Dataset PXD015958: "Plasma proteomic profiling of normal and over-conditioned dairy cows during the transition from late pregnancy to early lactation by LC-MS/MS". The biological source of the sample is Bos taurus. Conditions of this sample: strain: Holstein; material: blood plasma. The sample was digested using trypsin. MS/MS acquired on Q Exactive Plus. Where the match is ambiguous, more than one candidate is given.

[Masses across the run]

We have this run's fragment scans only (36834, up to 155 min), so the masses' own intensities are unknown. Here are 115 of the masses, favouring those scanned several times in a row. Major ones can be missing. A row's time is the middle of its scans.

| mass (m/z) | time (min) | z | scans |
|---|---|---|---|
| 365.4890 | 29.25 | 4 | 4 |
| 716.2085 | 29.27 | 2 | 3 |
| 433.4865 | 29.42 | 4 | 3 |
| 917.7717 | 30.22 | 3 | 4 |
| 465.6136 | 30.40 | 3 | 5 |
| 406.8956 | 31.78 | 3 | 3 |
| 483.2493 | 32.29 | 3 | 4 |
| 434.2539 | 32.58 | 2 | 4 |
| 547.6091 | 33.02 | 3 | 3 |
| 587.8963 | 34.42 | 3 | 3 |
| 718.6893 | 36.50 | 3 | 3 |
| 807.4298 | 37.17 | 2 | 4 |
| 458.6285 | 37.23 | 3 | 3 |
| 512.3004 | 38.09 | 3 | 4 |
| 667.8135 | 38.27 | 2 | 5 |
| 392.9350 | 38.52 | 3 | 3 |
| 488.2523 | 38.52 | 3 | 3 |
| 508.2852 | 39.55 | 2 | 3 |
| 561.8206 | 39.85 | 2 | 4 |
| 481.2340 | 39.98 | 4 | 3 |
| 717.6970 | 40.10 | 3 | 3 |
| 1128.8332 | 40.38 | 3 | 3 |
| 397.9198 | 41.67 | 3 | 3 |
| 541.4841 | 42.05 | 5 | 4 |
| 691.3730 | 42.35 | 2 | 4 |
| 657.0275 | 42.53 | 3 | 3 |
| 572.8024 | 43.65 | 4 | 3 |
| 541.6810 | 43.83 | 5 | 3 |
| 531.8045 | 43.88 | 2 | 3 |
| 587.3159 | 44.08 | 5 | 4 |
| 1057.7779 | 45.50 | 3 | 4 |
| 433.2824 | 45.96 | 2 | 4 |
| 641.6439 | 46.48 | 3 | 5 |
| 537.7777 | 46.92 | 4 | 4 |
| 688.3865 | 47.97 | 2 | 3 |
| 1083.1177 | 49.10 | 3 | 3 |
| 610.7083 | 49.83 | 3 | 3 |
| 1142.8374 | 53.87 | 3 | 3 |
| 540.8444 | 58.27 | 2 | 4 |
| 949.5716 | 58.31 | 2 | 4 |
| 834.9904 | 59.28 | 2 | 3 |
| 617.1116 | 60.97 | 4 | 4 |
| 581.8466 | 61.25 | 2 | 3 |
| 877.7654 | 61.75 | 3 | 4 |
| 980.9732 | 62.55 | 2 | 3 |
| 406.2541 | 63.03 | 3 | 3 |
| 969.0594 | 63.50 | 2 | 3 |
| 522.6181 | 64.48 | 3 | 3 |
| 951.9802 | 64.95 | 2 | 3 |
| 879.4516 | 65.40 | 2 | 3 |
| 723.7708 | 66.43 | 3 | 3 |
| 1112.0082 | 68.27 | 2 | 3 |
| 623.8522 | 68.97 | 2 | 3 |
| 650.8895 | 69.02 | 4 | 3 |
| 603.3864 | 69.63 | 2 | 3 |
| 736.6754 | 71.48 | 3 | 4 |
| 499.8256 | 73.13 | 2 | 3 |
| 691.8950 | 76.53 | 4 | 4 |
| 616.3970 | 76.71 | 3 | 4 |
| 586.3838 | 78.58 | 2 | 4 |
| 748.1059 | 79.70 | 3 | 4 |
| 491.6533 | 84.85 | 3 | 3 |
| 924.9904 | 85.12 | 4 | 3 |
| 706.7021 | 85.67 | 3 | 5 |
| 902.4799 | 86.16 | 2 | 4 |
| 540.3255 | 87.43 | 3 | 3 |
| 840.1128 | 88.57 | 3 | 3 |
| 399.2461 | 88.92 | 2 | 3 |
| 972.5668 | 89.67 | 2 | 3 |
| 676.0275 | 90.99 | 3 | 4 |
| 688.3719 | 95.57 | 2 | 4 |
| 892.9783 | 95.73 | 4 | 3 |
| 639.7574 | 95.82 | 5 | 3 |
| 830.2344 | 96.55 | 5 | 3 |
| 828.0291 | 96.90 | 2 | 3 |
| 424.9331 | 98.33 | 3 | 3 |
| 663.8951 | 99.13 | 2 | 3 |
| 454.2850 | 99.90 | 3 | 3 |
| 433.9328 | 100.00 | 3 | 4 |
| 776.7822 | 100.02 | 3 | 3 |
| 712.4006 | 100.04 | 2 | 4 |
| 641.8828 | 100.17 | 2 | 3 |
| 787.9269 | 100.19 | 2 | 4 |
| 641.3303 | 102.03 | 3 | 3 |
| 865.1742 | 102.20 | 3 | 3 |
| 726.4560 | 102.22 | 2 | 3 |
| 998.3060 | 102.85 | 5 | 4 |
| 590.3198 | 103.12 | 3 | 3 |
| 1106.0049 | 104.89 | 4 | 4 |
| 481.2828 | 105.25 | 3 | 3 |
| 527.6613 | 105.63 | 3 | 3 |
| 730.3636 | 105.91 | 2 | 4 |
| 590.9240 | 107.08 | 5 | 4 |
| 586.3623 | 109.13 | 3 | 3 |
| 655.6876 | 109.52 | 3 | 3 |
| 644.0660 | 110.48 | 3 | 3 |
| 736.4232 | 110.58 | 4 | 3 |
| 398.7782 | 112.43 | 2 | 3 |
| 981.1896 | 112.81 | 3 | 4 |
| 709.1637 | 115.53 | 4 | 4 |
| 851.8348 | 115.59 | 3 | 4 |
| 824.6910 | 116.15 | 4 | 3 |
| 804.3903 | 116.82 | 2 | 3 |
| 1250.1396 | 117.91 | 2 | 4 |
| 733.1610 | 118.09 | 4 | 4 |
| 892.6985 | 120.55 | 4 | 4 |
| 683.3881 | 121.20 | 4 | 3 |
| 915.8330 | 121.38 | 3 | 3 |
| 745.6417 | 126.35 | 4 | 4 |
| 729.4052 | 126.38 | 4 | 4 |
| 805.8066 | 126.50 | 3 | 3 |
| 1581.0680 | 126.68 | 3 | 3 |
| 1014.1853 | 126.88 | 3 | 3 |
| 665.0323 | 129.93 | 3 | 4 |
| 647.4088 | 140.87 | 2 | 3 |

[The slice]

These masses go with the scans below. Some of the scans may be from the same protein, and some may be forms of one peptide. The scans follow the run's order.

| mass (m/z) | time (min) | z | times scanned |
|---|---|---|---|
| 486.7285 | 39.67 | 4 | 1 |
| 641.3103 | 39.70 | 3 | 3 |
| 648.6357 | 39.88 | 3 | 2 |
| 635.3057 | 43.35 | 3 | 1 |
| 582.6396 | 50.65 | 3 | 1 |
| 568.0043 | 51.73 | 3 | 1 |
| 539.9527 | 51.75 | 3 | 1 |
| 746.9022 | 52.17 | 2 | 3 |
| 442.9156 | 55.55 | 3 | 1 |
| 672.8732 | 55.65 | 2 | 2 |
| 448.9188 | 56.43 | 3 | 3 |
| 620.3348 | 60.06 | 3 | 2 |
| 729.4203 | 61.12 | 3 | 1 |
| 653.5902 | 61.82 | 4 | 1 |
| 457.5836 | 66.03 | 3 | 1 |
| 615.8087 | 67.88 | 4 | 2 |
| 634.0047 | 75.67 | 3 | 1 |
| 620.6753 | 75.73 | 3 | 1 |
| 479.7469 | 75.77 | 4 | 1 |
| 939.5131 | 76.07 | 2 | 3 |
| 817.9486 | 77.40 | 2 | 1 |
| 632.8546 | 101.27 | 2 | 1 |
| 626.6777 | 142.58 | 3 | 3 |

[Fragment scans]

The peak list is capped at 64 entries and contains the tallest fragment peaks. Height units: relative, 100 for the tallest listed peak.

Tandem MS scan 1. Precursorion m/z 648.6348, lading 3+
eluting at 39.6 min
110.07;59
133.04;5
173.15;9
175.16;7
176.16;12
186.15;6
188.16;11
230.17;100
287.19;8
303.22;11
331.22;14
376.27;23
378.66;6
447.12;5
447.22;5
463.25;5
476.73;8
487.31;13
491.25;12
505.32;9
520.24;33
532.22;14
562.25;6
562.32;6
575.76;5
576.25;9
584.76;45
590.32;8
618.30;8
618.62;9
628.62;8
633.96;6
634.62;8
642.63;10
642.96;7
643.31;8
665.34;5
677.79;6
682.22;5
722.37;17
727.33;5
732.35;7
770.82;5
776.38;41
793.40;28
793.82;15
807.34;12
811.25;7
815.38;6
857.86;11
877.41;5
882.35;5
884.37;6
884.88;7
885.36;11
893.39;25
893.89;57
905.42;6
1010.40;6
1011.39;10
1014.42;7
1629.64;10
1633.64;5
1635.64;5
Marked peaks: no assignments
Match: no reliable match

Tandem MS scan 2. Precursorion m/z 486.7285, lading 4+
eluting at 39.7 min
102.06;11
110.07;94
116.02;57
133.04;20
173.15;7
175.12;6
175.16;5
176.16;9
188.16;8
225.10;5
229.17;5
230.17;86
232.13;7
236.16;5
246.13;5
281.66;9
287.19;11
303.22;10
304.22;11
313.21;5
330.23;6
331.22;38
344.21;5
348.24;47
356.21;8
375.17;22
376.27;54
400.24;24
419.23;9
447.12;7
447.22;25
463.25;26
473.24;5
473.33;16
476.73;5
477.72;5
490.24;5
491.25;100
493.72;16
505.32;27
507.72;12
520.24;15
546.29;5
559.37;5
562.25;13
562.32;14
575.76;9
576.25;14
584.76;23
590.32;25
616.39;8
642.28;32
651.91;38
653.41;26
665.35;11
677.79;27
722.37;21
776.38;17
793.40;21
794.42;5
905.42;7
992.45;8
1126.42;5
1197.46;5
Marked peaks: no assignments
Match: no peptide assigned

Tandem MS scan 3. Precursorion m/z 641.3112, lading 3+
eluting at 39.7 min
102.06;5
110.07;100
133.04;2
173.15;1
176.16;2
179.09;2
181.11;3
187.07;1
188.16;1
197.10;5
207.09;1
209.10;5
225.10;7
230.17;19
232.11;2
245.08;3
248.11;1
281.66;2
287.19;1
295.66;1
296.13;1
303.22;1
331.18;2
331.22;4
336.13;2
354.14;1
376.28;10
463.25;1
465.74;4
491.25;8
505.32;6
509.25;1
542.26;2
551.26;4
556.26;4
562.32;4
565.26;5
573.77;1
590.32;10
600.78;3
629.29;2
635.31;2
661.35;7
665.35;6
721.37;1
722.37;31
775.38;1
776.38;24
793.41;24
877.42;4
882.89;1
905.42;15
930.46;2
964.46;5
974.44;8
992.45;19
Marked peaks:
mz,ion
102.06,imm E
110.07,imm H
133.04,imm C(cam)
181.11,int(HA-28)
187.07,int(AD)
197.10,int(SH-28)
207.09,int(SH-18)
209.10,int(HA)
225.10,int(SH)
230.17,cleaved tag
245.08,int(DE)
296.13,int(SHA)
303.22,a1
331.22,b1
336.13,int(ESH-18)
354.14,int(ESH)
376.28,y1
463.25,a2
465.74,y6^2
491.25,b2
505.32,y2
509.25,y7^2
556.26,b8-18^2
562.32,a3
565.26,b8^2
573.77,y8^2
590.32,b3
600.78,b9^2
629.29,b10^2
635.31,precursor-18^3
661.35,b4
665.35,y3
722.37,y4
776.38,b5
793.41,y5
877.42,a6
905.42,b6
930.46,y6
964.46,a7
974.44,b7-18
992.45,b7
Match: [TMT6plex]-TC[Carbamidomethyl]VADESHAGC[Carbamidomethyl]EK[TMT6plex]
ID confidence: high
Other candidates: none in contention
From: Albumin (ALB, P02769)

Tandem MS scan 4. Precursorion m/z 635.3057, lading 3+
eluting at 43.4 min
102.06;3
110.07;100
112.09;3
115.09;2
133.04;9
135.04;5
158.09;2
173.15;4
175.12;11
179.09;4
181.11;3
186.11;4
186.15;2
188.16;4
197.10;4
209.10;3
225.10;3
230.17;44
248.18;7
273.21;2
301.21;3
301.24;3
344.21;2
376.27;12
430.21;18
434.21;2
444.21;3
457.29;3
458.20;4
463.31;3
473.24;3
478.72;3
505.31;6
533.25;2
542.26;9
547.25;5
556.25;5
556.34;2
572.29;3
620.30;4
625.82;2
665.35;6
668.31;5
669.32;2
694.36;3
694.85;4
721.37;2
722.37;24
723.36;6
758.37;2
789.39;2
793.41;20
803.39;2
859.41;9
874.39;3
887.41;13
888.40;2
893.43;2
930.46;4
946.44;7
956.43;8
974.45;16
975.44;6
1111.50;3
Relative to scan 3, the neutral mass is about 18.02 Da lighter. The peaks in common include that scan's y1, y2, y3, y4, y5 and y6. Shifted by that mass, divided by the ion's charge: scan 3's b2 to 473.24, b5 to 758.37, b6 to 887.41, b7 to 974.45, b8^2 to 556.25.
Marked peaks:
mz,ion
102.06,imm E
110.07,imm H
133.04,imm C(cam)
181.11,int(HA-28)
197.10,int(SH-28)
209.10,int(HA)
225.10,int(SH)
230.17,cleaved tag
376.27,y1
473.24,b2
505.31,y2
547.25,b8-18^2
556.25,b8^2
665.35,y3
722.37,y4
758.37,b5
793.41,y5
859.41,a6
887.41,b6
930.46,y6
946.44,a7
956.43,b7-18
974.45,b7
1111.50,b8
Match: [TMT6plex]-T[Dehydrated]C[Carbamidomethyl]VADESHAGC[Carbamidomethyl]EK[TMT6plex]
ID confidence: low
Other candidates: [TMT6plex]-TC[Carbamidomethyl]VAD[Dehydrated]ESHAGC[Carbamidomethyl]EK[TMT6plex] (very low)
Positional isomers that this scan does not fully resolve.
From: Albumin (ALB, P02769)

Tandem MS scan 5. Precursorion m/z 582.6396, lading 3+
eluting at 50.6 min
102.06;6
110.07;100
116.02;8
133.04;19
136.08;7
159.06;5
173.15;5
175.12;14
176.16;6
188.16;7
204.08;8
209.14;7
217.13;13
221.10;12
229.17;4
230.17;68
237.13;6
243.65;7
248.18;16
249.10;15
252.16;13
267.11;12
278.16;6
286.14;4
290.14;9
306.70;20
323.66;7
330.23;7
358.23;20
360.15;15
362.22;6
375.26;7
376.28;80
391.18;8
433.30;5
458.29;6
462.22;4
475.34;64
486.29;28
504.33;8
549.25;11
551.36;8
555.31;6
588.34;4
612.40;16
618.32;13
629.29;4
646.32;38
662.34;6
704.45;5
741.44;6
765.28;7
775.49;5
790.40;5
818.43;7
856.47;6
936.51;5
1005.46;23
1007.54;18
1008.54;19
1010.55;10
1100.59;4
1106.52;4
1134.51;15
Marked peaks:
mz,ion
102.06,imm E
110.07,imm H
133.04,imm C(cam)
209.14,int(HV-28)
230.17,cleaved tag
237.13,int(HV)
249.10,int(EH-18)
267.11,int(EH)
306.70,y3^2
330.23,a1
358.23,b1
360.15,int(PFD)
362.22,y4-18^2
376.28,y1
458.29,a2
475.34,y2
486.29,b2
612.40,y3
618.32,a3
629.29,b3-17
646.32,b3
741.44,y4
856.47,y5
1005.46,b6
1100.59,y7
1106.52,a7
1134.51,b7
Match: [TMT6plex]-QQC[Carbamidomethyl]PFDEHVK[TMT6plex]
ID confidence: high
Other candidates: none in contention
From: Albumin (ALB, P02769)

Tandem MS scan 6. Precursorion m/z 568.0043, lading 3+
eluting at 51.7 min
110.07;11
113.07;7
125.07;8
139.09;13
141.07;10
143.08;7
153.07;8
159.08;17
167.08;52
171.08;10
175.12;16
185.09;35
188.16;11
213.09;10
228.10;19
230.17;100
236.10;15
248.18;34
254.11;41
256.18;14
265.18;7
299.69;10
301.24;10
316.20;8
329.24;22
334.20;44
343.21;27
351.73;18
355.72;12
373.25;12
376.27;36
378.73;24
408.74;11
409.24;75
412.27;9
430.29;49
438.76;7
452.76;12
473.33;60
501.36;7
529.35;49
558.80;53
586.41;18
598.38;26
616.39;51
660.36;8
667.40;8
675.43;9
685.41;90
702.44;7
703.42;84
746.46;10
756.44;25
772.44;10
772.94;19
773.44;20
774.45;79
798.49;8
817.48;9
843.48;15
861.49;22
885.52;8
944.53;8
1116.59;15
Marked peaks:
mz,ion
230.17,cleaved tag
351.73,b2^2
376.27,y1
409.24,b3^2
452.76,b4^2
473.33,y2
558.80,b6^2
586.41,y3
798.49,y5
817.48,b3
885.52,y6
1116.59,b6
Match: [TMT6plex]-K[TMT6plex]DDSPDLPK[TMT6plex]
ID confidence: high
Other candidates: none in contention
From: Albumin (ALB, P02769)

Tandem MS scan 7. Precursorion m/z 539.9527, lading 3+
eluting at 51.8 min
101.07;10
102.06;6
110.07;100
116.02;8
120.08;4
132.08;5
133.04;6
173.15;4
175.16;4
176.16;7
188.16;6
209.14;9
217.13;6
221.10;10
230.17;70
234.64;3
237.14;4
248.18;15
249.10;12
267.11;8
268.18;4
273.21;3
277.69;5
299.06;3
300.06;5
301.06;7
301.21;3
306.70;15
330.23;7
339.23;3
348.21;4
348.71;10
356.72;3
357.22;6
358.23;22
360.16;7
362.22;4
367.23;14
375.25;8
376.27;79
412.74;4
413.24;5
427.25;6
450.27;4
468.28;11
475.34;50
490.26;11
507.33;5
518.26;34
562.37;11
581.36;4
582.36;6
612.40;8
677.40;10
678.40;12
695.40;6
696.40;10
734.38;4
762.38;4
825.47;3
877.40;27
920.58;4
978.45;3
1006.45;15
Compared with scan 5, the neutral mass is about 128.06 Da lighter. Shared peaks include scan 5's b1, y1, y2, y3 and y3^2. Moved by the same mass: that scan's b3 to 518.26 (b2 here), b6 to 877.40 (b5 here), b7 to 1006.45 (b6 here).
Marked peaks:
mz,ion
101.07,imm Q
102.06,imm E
110.07,imm H
120.08,imm F
133.04,imm C(cam)
209.14,int(HV-28)
230.17,cleaved tag
237.14,int(HV)
249.10,int(EH-18)
267.11,int(EH)
306.70,y3^2
330.23,a1
358.23,b1
360.16,int(PFD)
362.22,y4-18^2
376.27,y1
475.34,y2
490.26,a2
518.26,b2
612.40,y3
734.38,a4
762.38,b4
877.40,b5
978.45,a6
1006.45,b6
Match: [TMT6plex]-QC[Carbamidomethyl]PFDEHVK[TMT6plex]
ID confidence: high
Other candidates: none in contention
From: Albumin (ALB, P02769)

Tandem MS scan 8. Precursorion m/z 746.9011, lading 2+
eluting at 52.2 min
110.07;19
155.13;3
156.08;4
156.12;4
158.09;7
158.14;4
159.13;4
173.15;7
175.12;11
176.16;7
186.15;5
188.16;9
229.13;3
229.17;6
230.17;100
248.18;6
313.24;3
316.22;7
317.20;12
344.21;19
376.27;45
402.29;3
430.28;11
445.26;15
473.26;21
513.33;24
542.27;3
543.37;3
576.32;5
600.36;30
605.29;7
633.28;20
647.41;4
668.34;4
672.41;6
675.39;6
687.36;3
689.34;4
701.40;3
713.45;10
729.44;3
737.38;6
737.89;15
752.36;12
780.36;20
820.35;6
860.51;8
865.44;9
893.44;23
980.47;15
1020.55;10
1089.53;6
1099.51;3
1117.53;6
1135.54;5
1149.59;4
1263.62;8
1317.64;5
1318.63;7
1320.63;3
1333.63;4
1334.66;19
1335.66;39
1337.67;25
Marked peaks:
mz,ion
110.07,imm H
230.17,cleaved tag
316.22,a1
344.21,b1
376.27,y1
445.26,a2
473.26,b2
513.33,y2
600.36,y3
605.29,a3
633.28,b3
713.45,y4
737.89,precursor-18^2
752.36,a4
780.36,b4
860.51,y5
865.44,a5
893.44,b5
980.47,b6
1020.55,y6
1089.53,a7
1099.51,b7-18
1117.53,b7
1149.59,y7
Match: [TMT6plex]-NEC[Carbamidomethyl]FLSHK[TMT6plex]
ID confidence: high
Other candidates: none in contention
From: Albumin (ALB, P02769)

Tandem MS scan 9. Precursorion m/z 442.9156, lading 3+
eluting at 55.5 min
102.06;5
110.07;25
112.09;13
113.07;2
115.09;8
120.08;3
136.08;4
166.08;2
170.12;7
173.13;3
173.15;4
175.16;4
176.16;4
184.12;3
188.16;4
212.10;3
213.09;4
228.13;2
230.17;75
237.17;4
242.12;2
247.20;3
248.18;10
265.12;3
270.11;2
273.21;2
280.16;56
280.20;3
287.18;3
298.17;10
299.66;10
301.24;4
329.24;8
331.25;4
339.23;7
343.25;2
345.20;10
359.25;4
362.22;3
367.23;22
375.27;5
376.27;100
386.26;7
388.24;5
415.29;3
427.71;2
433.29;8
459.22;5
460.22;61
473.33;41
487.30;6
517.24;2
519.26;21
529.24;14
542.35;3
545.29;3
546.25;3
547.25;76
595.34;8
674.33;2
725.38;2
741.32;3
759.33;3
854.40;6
Marked peaks: no assignments
Match: unassigned

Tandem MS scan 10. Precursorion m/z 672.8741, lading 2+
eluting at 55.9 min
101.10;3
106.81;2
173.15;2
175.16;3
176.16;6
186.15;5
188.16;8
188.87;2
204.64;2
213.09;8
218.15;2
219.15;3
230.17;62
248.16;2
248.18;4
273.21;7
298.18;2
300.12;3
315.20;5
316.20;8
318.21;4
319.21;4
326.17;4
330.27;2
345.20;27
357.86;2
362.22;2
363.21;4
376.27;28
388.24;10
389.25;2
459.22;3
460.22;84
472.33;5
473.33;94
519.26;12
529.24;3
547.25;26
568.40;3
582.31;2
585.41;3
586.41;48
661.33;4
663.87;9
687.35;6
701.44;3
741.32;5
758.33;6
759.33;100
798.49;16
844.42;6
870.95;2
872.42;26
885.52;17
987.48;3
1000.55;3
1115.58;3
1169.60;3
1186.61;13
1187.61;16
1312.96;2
Against scan 6, the neutral mass is about 357.26 Da lighter. The peaks in common include that scan's y1, y2, y3, y5 and y6. Shifted by that mass: scan 6's b3 to 460.22 (b2 here), b6 to 759.33 (b5 here).
Marked peaks:
mz,ion
213.09,int(PD)
230.17,cleaved tag
300.12,int(DSP)
326.17,int(PDL)
345.20,b1
376.27,y1
460.22,b2
473.33,y2
519.26,a3
529.24,b3-18
547.25,b3
568.40,y3-18
586.41,y3
663.87,precursor-18^2
701.44,y4
741.32,b5-18
759.33,b5
798.49,y5
844.42,a6
872.42,b6
885.52,y6
1000.55,y7
Match: [TMT6plex]-DDSPDLPK[TMT6plex]
ID confidence: high
Other candidates: none in contention
From: Albumin (ALB, P02769)

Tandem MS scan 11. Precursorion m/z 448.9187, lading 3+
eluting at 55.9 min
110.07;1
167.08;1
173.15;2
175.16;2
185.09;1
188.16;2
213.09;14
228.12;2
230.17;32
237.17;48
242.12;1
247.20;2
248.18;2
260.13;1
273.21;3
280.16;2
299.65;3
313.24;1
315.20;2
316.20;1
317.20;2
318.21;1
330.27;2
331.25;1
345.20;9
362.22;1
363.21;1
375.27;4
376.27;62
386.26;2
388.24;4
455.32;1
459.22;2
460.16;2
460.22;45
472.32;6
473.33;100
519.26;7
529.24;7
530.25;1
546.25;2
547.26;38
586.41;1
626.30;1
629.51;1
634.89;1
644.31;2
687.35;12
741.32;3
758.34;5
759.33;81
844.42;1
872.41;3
Same neutral mass as scan 10, at another charge and at about the same time. Shared peaks include scan 10's b1, b2, b3, b5, y1, y2 and y3.
Marked peaks:
mz,ion
167.08,int(SP-18)
185.09,int(SP)
213.09,int(PD)
230.17,cleaved tag
237.17,y2^2
317.20,a1
345.20,b1
376.27,y1
455.32,y2-18
460.22,b2
473.33,y2
519.26,a3
529.24,b3-18
547.26,b3
586.41,y3
626.30,b4-18
644.31,b4
741.32,b5-18
759.33,b5
Match: [TMT6plex]-DDSPDLPK[TMT6plex]
ID confidence: high
Other candidates: none in contention
From: Albumin (ALB, P02769)

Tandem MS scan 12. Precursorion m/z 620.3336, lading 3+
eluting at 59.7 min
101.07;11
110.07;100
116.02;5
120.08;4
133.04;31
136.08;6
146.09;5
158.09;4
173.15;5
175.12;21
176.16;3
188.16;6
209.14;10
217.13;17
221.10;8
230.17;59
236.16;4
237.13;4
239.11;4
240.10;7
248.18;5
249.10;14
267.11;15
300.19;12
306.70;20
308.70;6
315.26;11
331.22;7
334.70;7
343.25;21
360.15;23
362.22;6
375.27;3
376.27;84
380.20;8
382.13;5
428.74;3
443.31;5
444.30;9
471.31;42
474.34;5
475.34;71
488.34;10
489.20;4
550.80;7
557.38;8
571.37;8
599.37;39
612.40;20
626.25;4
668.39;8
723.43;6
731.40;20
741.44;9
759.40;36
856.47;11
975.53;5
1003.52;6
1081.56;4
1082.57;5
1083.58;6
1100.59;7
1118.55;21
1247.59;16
Against scan 5, this peptide measures about 113.08 Da heavier. Shared peaks include that scan's y1, y2, y3, y3^2, y4 and y7. Moved by the same mass: that scan's b1 to 471.31 (b2 here), b2 to 599.37 (b3 here), b3 to 759.40 (b4 here), b6 to 1118.55 (b7 here), b7 to 1247.59 (b8 here).
Marked peaks:
mz,ion
101.07,imm Q
110.07,imm H
120.08,imm F
133.04,imm C(cam)
209.14,int(HV-28)
230.17,cleaved tag
237.13,int(HV)
239.11,int(EH-28)
249.10,int(EH-18)
267.11,int(EH)
306.70,y3^2
315.26,a1
343.25,b1
360.15,int(PFD)
362.22,y4-18^2
376.27,y1
382.13,int(DEH)
428.74,y5^2
443.31,a2
471.31,b2
475.34,y2
489.20,int(PFDE)
550.80,y7^2
571.37,a3
599.37,b3
612.40,y3
626.25,int(PFDEH)
723.43,y4-18
731.40,a4
741.44,y4
759.40,b4
975.53,a6
1003.52,b6
1100.59,y7
1118.55,b7
1247.59,b8
Match: [TMT6plex]-LQQC[Carbamidomethyl]PFDEHVK[TMT6plex]
ID confidence: high
Other candidates: none in contention
From: Albumin (ALB, P02769)

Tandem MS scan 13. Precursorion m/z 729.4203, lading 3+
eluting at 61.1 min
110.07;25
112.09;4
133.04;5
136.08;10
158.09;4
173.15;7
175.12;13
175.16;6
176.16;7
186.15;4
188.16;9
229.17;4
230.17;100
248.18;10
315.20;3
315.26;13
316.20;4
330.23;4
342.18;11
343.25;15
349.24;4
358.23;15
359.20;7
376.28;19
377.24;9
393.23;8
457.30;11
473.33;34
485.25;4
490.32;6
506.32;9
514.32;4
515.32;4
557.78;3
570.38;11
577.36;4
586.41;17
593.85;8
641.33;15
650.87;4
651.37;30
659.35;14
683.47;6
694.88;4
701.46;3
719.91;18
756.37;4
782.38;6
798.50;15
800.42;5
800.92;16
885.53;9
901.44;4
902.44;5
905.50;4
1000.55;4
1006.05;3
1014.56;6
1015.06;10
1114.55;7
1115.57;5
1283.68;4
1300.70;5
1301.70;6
Compared with scan 6, the neutral mass is about 484.25 Da heavier. Recurring here: that scan's y1, y2, y3, y5 and y6. Shifted by that mass, divided by the ion's charge: that scan's b2^2 to 593.85 (b6^2 here), b3^2 to 651.37 (b7^2 here), b4^2 to 694.88 (b8^2 here), b6^2 to 800.92 (b10^2 here).
Marked peaks:
mz,ion
110.07,imm H
230.17,cleaved tag
349.24,a1
376.28,y1
377.24,b1
473.33,y2
490.32,b2
577.36,b3
586.41,y3
593.85,b6^2
651.37,b7^2
694.88,b8^2
798.50,y5
800.92,b10^2
885.53,y6
905.50,y12^2
1000.55,y7
1115.57,y8
Match: [TMT6plex]-FLSHK[TMT6plex]DDSPDLPK[TMT6plex]
ID confidence: high
Other candidates: none in contention
From: Albumin (ALB, P02769)

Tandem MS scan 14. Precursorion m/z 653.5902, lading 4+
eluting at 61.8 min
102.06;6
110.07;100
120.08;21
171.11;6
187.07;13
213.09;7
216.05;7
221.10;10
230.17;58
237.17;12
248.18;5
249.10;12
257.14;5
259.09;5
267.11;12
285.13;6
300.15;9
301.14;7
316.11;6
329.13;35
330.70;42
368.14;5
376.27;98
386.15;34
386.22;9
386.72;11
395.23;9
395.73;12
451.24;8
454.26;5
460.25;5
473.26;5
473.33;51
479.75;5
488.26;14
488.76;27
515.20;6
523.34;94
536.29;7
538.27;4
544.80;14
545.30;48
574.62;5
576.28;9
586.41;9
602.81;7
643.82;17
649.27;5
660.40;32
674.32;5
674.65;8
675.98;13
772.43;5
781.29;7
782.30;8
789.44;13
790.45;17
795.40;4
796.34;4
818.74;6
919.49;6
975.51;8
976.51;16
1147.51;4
Marked peaks:
mz,ion
102.06,imm E
110.07,imm H
120.08,imm F
230.17,cleaved tag
237.17,y2^2
376.27,y1
473.26,b2
473.33,y2
576.28,b10^3
586.41,y3
675.98,b13^3
795.40,b9^2
Match: [TMT6plex]-NEC[Carbamidomethyl]FLSHK[TMT6plex]DDSPDLPK[TMT6plex] plus a sodium ion in place of a proton (+21.982 Da), site not determined
ID confidence: low
Other candidates: none in contention
From: Albumin (ALB, P02769), if the peptide is right

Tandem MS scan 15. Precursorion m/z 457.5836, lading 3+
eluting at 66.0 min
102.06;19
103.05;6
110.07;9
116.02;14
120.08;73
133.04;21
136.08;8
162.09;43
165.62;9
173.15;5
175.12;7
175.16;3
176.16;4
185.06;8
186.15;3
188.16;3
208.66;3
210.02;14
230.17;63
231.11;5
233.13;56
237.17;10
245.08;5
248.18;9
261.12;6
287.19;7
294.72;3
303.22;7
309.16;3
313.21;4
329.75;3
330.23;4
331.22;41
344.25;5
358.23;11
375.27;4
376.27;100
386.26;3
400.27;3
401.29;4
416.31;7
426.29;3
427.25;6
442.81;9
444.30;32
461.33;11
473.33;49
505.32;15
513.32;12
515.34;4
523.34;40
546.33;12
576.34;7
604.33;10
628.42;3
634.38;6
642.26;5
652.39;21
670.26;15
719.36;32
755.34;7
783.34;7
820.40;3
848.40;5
Marked peaks:
mz,ion
102.06,imm E
120.08,imm F
133.04,imm C(cam)
230.17,cleaved tag
245.08,int(DE)
303.22,a1
331.22,b1
376.27,y1
416.31,a2
426.29,b2-18
444.30,b2
523.34,y2
576.34,a3
604.33,b3
634.38,y3-18
652.39,y3
719.36,b4
820.40,a5
848.40,b5
Match: [TMT6plex]-TLC[Carbamidomethyl]DEFK[TMT6plex]
ID confidence: high
Other candidates: none in contention
From: Albumin (ALB, P02769)

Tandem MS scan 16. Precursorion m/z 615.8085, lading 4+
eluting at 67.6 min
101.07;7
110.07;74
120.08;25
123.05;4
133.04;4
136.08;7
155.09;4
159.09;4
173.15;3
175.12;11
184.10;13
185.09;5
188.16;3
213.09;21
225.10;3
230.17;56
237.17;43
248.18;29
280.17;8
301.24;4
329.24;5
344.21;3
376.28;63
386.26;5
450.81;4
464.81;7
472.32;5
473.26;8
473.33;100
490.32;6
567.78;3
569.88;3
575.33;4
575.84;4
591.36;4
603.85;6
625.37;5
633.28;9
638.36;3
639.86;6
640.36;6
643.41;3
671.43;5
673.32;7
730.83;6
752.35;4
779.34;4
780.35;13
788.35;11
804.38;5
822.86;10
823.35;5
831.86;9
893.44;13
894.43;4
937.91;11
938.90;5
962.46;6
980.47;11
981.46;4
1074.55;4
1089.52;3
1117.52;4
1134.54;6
Relative to scan 13, this peptide measures about 273.97 Da heavier. Recurring here: scan 13's y1 and y2. Moved by the same mass, divided by the ion's charge: scan 13's b6^2 to 730.83 (b9^2 here), b7^2 to 788.35 (b10^2 here), b8^2 to 831.86 (b11^2 here), b10^2 to 937.91 (b13^2 here).
Marked peaks:
mz,ion
110.07,imm H
120.08,imm F
133.04,imm C(cam)
185.09,int(SP)
213.09,int(PD)
225.10,int(SH)
230.17,cleaved tag
237.17,y2^2
344.21,b1
376.28,y1
473.26,b2
473.33,y2
633.28,b3
673.32,b8^2
730.83,b9^2
779.34,b10-18^2
780.35,b4
788.35,b10^2
822.86,b11-18^2
823.35,b11-17^2
831.86,b11^2
893.44,b5
937.91,b13^2
962.46,b6-18
980.47,b6
1117.52,b7
Match: [TMT6plex]-NEC[Carbamidomethyl]FLSHK[Succinyl]DDSPDLPK[TMT6plex]
ID confidence: fairly high
Other candidates: none in contention
From: Albumin (ALB, P02769)

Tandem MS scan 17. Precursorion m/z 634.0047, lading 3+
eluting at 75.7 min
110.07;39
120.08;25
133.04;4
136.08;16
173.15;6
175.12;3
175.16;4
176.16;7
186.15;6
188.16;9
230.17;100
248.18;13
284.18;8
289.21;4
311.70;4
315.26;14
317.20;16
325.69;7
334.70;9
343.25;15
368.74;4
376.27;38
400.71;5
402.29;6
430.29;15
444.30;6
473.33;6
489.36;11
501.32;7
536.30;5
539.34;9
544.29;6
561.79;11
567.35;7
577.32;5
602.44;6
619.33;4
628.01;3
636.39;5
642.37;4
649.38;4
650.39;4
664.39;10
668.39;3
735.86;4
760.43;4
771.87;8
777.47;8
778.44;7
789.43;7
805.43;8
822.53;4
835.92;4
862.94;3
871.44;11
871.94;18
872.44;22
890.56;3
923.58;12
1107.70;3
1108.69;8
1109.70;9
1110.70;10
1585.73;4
Marked peaks:
mz,ion
110.07,imm H
120.08,imm F
133.04,imm C(cam)
230.17,cleaved tag
284.18,b3^2
289.21,a1
317.20,b1
325.69,b4-18^2
334.70,b4^2
376.27,y1
402.29,a2
430.29,b2
561.79,b8^2
567.35,b3
628.01,precursor-18^3
649.38,y3
668.39,b4
735.86,y10^2
760.43,y4-18
778.44,y4
Match: [TMT6plex]-SLHTLFGDELC[Carbamidomethyl]K[TMT6plex] + a sodium ion in place of a proton (+21.982 Da) (site open)
ID confidence: fairly high
Other candidates: none in contention
From: Albumin (ALB, P02769)

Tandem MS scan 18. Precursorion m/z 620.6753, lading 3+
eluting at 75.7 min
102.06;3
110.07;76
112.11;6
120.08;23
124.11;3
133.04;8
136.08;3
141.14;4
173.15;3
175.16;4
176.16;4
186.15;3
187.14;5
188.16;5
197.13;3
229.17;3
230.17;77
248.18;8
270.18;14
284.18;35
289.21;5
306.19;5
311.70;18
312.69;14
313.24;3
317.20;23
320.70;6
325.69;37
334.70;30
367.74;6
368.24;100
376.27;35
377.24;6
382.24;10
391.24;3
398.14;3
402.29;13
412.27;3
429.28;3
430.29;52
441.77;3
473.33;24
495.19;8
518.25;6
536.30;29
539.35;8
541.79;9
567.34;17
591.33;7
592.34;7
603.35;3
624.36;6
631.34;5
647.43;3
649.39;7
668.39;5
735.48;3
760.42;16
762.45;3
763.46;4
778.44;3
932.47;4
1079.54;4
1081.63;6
Marked peaks: no assignments
Match: unidentified

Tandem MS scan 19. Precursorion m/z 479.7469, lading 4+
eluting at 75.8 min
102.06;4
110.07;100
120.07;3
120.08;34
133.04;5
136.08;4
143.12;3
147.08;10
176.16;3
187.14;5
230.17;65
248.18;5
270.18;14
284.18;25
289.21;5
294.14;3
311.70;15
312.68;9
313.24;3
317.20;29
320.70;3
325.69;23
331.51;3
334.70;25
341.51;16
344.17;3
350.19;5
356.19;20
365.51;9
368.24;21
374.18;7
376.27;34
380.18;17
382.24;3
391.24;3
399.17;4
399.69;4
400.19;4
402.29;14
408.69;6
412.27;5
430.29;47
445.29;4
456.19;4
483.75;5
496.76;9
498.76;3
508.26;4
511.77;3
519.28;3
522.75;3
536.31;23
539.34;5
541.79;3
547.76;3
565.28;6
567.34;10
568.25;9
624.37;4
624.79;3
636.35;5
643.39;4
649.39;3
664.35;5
Against scan 17, this peptide measures about 15.97 Da heavier. Shared peaks include that scan's b1, b2, b3, b3^2, b4^2, y1 and y3.
Marked peaks:
mz,ion
110.07,imm H
120.08,imm F
133.04,imm C(cam)
230.17,cleaved tag
284.18,b3^2
289.21,a1
317.20,b1
325.69,b4-18^2
334.70,b4^2
376.27,y1
382.24,b5-18^2
391.24,b5^2
399.69,y4-18^2
402.29,a2
408.69,y4^2
412.27,b2-18
430.29,b2
519.28,y2-17
536.31,y2
539.34,a3
541.79,b8-18^2
567.34,b3
568.25,y7^2
624.79,y8^2
649.39,y3
Match: [TMT6plex]-SLHTLFGDELC[Carbamidomethyl]K[TMT6plex] plus a calcium ion in place of two protons (+37.947 Da), site not determined
ID confidence: fairly high
Other candidates: none in contention
From: Albumin (ALB, P02769)

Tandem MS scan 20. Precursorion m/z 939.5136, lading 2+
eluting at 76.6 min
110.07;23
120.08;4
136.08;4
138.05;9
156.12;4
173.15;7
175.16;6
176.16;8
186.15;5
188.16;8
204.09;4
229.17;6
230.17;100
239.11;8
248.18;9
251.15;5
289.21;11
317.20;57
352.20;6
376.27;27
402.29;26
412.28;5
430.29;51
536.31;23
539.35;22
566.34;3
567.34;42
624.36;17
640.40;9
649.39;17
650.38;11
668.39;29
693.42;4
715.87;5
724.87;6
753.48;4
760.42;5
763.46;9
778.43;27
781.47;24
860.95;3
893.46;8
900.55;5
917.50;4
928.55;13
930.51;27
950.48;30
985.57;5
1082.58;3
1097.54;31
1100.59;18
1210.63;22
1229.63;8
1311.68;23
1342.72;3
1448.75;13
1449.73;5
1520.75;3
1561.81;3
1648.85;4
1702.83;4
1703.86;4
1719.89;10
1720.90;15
Relative to scan 17, this peptide measures about 21.98 Da lighter. Shared peaks include scan 17's b1, b2, b3, b4, y1, y3 and y4. Moved by the same mass, divided by the ion's charge: scan 17's y10^2 to 724.87.
Marked peaks:
mz,ion
110.07,imm H
120.08,imm F
230.17,cleaved tag
239.11,int(HT)
251.15,int(LH)
289.21,a1
317.20,b1
352.20,int(LHT)
376.27,y1
402.29,a2
412.28,b2-18
430.29,b2
536.31,y2
539.35,a3
567.34,b3
640.40,a4
649.39,y3
650.38,b4-18
668.39,b4
715.87,y10-18^2
724.87,y10^2
753.48,a5
760.42,y4-18
763.46,b5-18
778.43,y4
781.47,b5
893.46,y5
900.55,a6
928.55,b6
930.51,precursor-18^2
950.48,y6
985.57,b7
1082.58,b8-18
1097.54,y7
1100.59,b8
1210.63,y8
1229.63,b9
1311.68,y9
1342.72,b10
1448.75,y10
1561.81,y11
Match: [TMT6plex]-SLHTLFGDELC[Carbamidomethyl]K[TMT6plex]
ID confidence: high
Other candidates: none in contention
From: Albumin (ALB, P02769)

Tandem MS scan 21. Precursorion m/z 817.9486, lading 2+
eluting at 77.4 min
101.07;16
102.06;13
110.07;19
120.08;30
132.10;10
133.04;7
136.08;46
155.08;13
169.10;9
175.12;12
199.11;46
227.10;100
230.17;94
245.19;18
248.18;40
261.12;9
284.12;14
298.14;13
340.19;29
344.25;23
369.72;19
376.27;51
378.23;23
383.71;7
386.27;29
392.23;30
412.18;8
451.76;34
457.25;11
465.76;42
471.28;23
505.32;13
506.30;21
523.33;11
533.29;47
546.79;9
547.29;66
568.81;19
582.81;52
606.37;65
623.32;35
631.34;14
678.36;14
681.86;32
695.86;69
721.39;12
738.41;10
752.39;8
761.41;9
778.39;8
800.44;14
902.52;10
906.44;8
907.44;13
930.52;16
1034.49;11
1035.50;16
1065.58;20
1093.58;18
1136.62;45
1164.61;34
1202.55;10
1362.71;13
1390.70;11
Marked peaks:
mz,ion
102.06,imm E
110.07,imm H
120.08,imm F
132.10,y1
136.08,imm Y
230.17,cleaved tag
245.19,y2
298.14,int(APE)
340.19,int(PEL)
386.27,b1
457.25,b5-17^2
465.76,b5^2
471.28,y4
505.32,b2-18
506.30,b2-17
523.33,b2
547.29,b6^2
582.81,b7^2
631.34,b8^2
695.86,b9^2
752.39,b10^2
902.52,a5
930.52,b5
1065.58,a6
1093.58,b6
1136.62,a7
1164.61,b7
1362.71,a9
1390.70,b9
Match: [TMT6plex]-RHPYFYAPELL
ID confidence: high
Other candidates: none in contention
From: Albumin (ALB, P02769)

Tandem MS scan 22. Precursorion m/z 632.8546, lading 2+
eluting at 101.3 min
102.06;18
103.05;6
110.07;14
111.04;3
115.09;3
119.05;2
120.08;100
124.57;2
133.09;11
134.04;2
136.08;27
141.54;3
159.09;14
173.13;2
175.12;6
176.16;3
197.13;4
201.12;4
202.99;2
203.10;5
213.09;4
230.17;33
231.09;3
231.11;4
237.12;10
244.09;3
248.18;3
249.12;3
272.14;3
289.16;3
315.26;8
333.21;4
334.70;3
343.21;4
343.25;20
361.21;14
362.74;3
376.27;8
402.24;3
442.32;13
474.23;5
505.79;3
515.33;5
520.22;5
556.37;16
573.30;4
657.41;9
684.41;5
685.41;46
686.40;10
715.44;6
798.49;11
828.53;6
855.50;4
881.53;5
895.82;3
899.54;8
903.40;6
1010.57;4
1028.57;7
Marked peaks:
mz,ion
102.06,imm E
120.08,imm F
203.10,int(TE-28)
213.09,int(TE-18)
230.17,cleaved tag
231.09,int(TE)
237.12,y2
244.09,int(NE)
315.26,a1
343.25,b1
442.32,b2
556.37,b3
657.41,a4
685.41,b4
798.49,b5
881.53,b6-18
899.54,b6
1010.57,b7-18
1028.57,b7
Match: [TMT6plex]-LVNELTEFA
ID confidence: high
Other candidates: none in contention
From: Albumin (ALB, P02769)

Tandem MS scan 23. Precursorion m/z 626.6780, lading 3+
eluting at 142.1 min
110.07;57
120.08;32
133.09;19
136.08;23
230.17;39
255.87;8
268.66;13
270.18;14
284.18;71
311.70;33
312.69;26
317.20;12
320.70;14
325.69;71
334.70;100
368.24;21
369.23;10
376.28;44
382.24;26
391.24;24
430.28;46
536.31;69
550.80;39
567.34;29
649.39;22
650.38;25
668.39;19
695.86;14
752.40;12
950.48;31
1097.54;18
The same neutral mass as scan 20, in a different charge state, but 66 min later. The peaks in common include that scan's b2, b3, b4, y1, y2, y3, y6 and y7.
Marked peaks:
mz,ion
110.07,imm H
120.08,imm F
230.17,cleaved tag
268.66,y2^2
284.18,b3^2
317.20,b1
325.69,b4-18^2
334.70,b4^2
376.28,y1
382.24,b5-18^2
391.24,b5^2
430.28,b2
536.31,y2
550.80,b8^2
567.34,b3
649.39,y3
650.38,b4-18
668.39,b4
950.48,y6
1097.54,y7
Match: [TMT6plex]-SLHTLFGDELC[Carbamidomethyl]K[TMT6plex]
ID confidence: high
Other candidates: none in contention
From: Albumin (ALB, P02769)

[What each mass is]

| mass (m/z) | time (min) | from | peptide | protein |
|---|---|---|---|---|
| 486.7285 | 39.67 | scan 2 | unknown | - |
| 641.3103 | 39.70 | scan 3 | [TMT6plex]-TC[Carbamidomethyl]VADESHAGC[Carbamidomethyl]EK[TMT6plex] | ALB |
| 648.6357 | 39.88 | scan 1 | unknown | - |
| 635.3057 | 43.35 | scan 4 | [TMT6plex]-T[Dehydrated]C[Carbamidomethyl]VADESHAGC[Carbamidomethyl]EK[TMT6plex] (site uncertain) | ALB |
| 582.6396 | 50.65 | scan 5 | [TMT6plex]-QQC[Carbamidomethyl]PFDEHVK[TMT6plex] | ALB |
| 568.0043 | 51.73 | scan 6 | [TMT6plex]-K[TMT6plex]DDSPDLPK[TMT6plex] | ALB |
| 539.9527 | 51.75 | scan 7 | [TMT6plex]-QC[Carbamidomethyl]PFDEHVK[TMT6plex] | ALB |
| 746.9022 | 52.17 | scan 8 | [TMT6plex]-NEC[Carbamidomethyl]FLSHK[TMT6plex] | ALB |
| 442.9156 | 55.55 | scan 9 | unknown | - |
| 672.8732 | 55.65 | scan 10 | [TMT6plex]-DDSPDLPK[TMT6plex] | ALB |
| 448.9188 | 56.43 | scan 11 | [TMT6plex]-DDSPDLPK[TMT6plex] | ALB |
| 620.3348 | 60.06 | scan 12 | [TMT6plex]-LQQC[Carbamidomethyl]PFDEHVK[TMT6plex] | ALB |
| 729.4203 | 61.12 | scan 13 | [TMT6plex]-FLSHK[TMT6plex]DDSPDLPK[TMT6plex] | ALB |
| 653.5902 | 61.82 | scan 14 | [TMT6plex]-NEC[Carbamidomethyl]FLSHK[TMT6plex]DDSPDLPK[TMT6plex] with a sodium ion in place of a proton (+21.982 Da) (unlocalised) (only a guess) | ALB, if the peptide is right |
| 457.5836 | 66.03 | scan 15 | [TMT6plex]-TLC[Carbamidomethyl]DEFK[TMT6plex] | ALB |
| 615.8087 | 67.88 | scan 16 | [TMT6plex]-NEC[Carbamidomethyl]FLSHK[Succinyl]DDSPDLPK[TMT6plex] | ALB |
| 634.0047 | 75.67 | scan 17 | [TMT6plex]-SLHTLFGDELC[Carbamidomethyl]K[TMT6plex] with a sodium ion in place of a proton (+21.982 Da) (unlocalised) | ALB |
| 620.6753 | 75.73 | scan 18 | unknown | - |
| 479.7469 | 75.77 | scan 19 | [TMT6plex]-SLHTLFGDELC[Carbamidomethyl]K[TMT6plex] + a calcium ion in place of two protons (+37.947 Da) (site open) | ALB |
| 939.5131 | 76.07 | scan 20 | [TMT6plex]-SLHTLFGDELC[Carbamidomethyl]K[TMT6plex] | ALB |
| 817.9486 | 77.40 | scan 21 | [TMT6plex]-RHPYFYAPELL | ALB |
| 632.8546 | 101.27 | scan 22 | [TMT6plex]-LVNELTEFA | ALB |
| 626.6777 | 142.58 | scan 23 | [TMT6plex]-SLHTLFGDELC[Carbamidomethyl]K[TMT6plex] | ALB |

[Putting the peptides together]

- Scans 3, 4, 5, 6, 7, 8, 10, 11, 12, 13, 15, 16, 17, 19, 20, 21, 22 and 23: 13 peptides of Albumin (ALB, P02769). These scans cover residues 55-74, 76-100, 123-138, 145-151 and 168-178 of its 607 residues. Scan 14 may belong here too.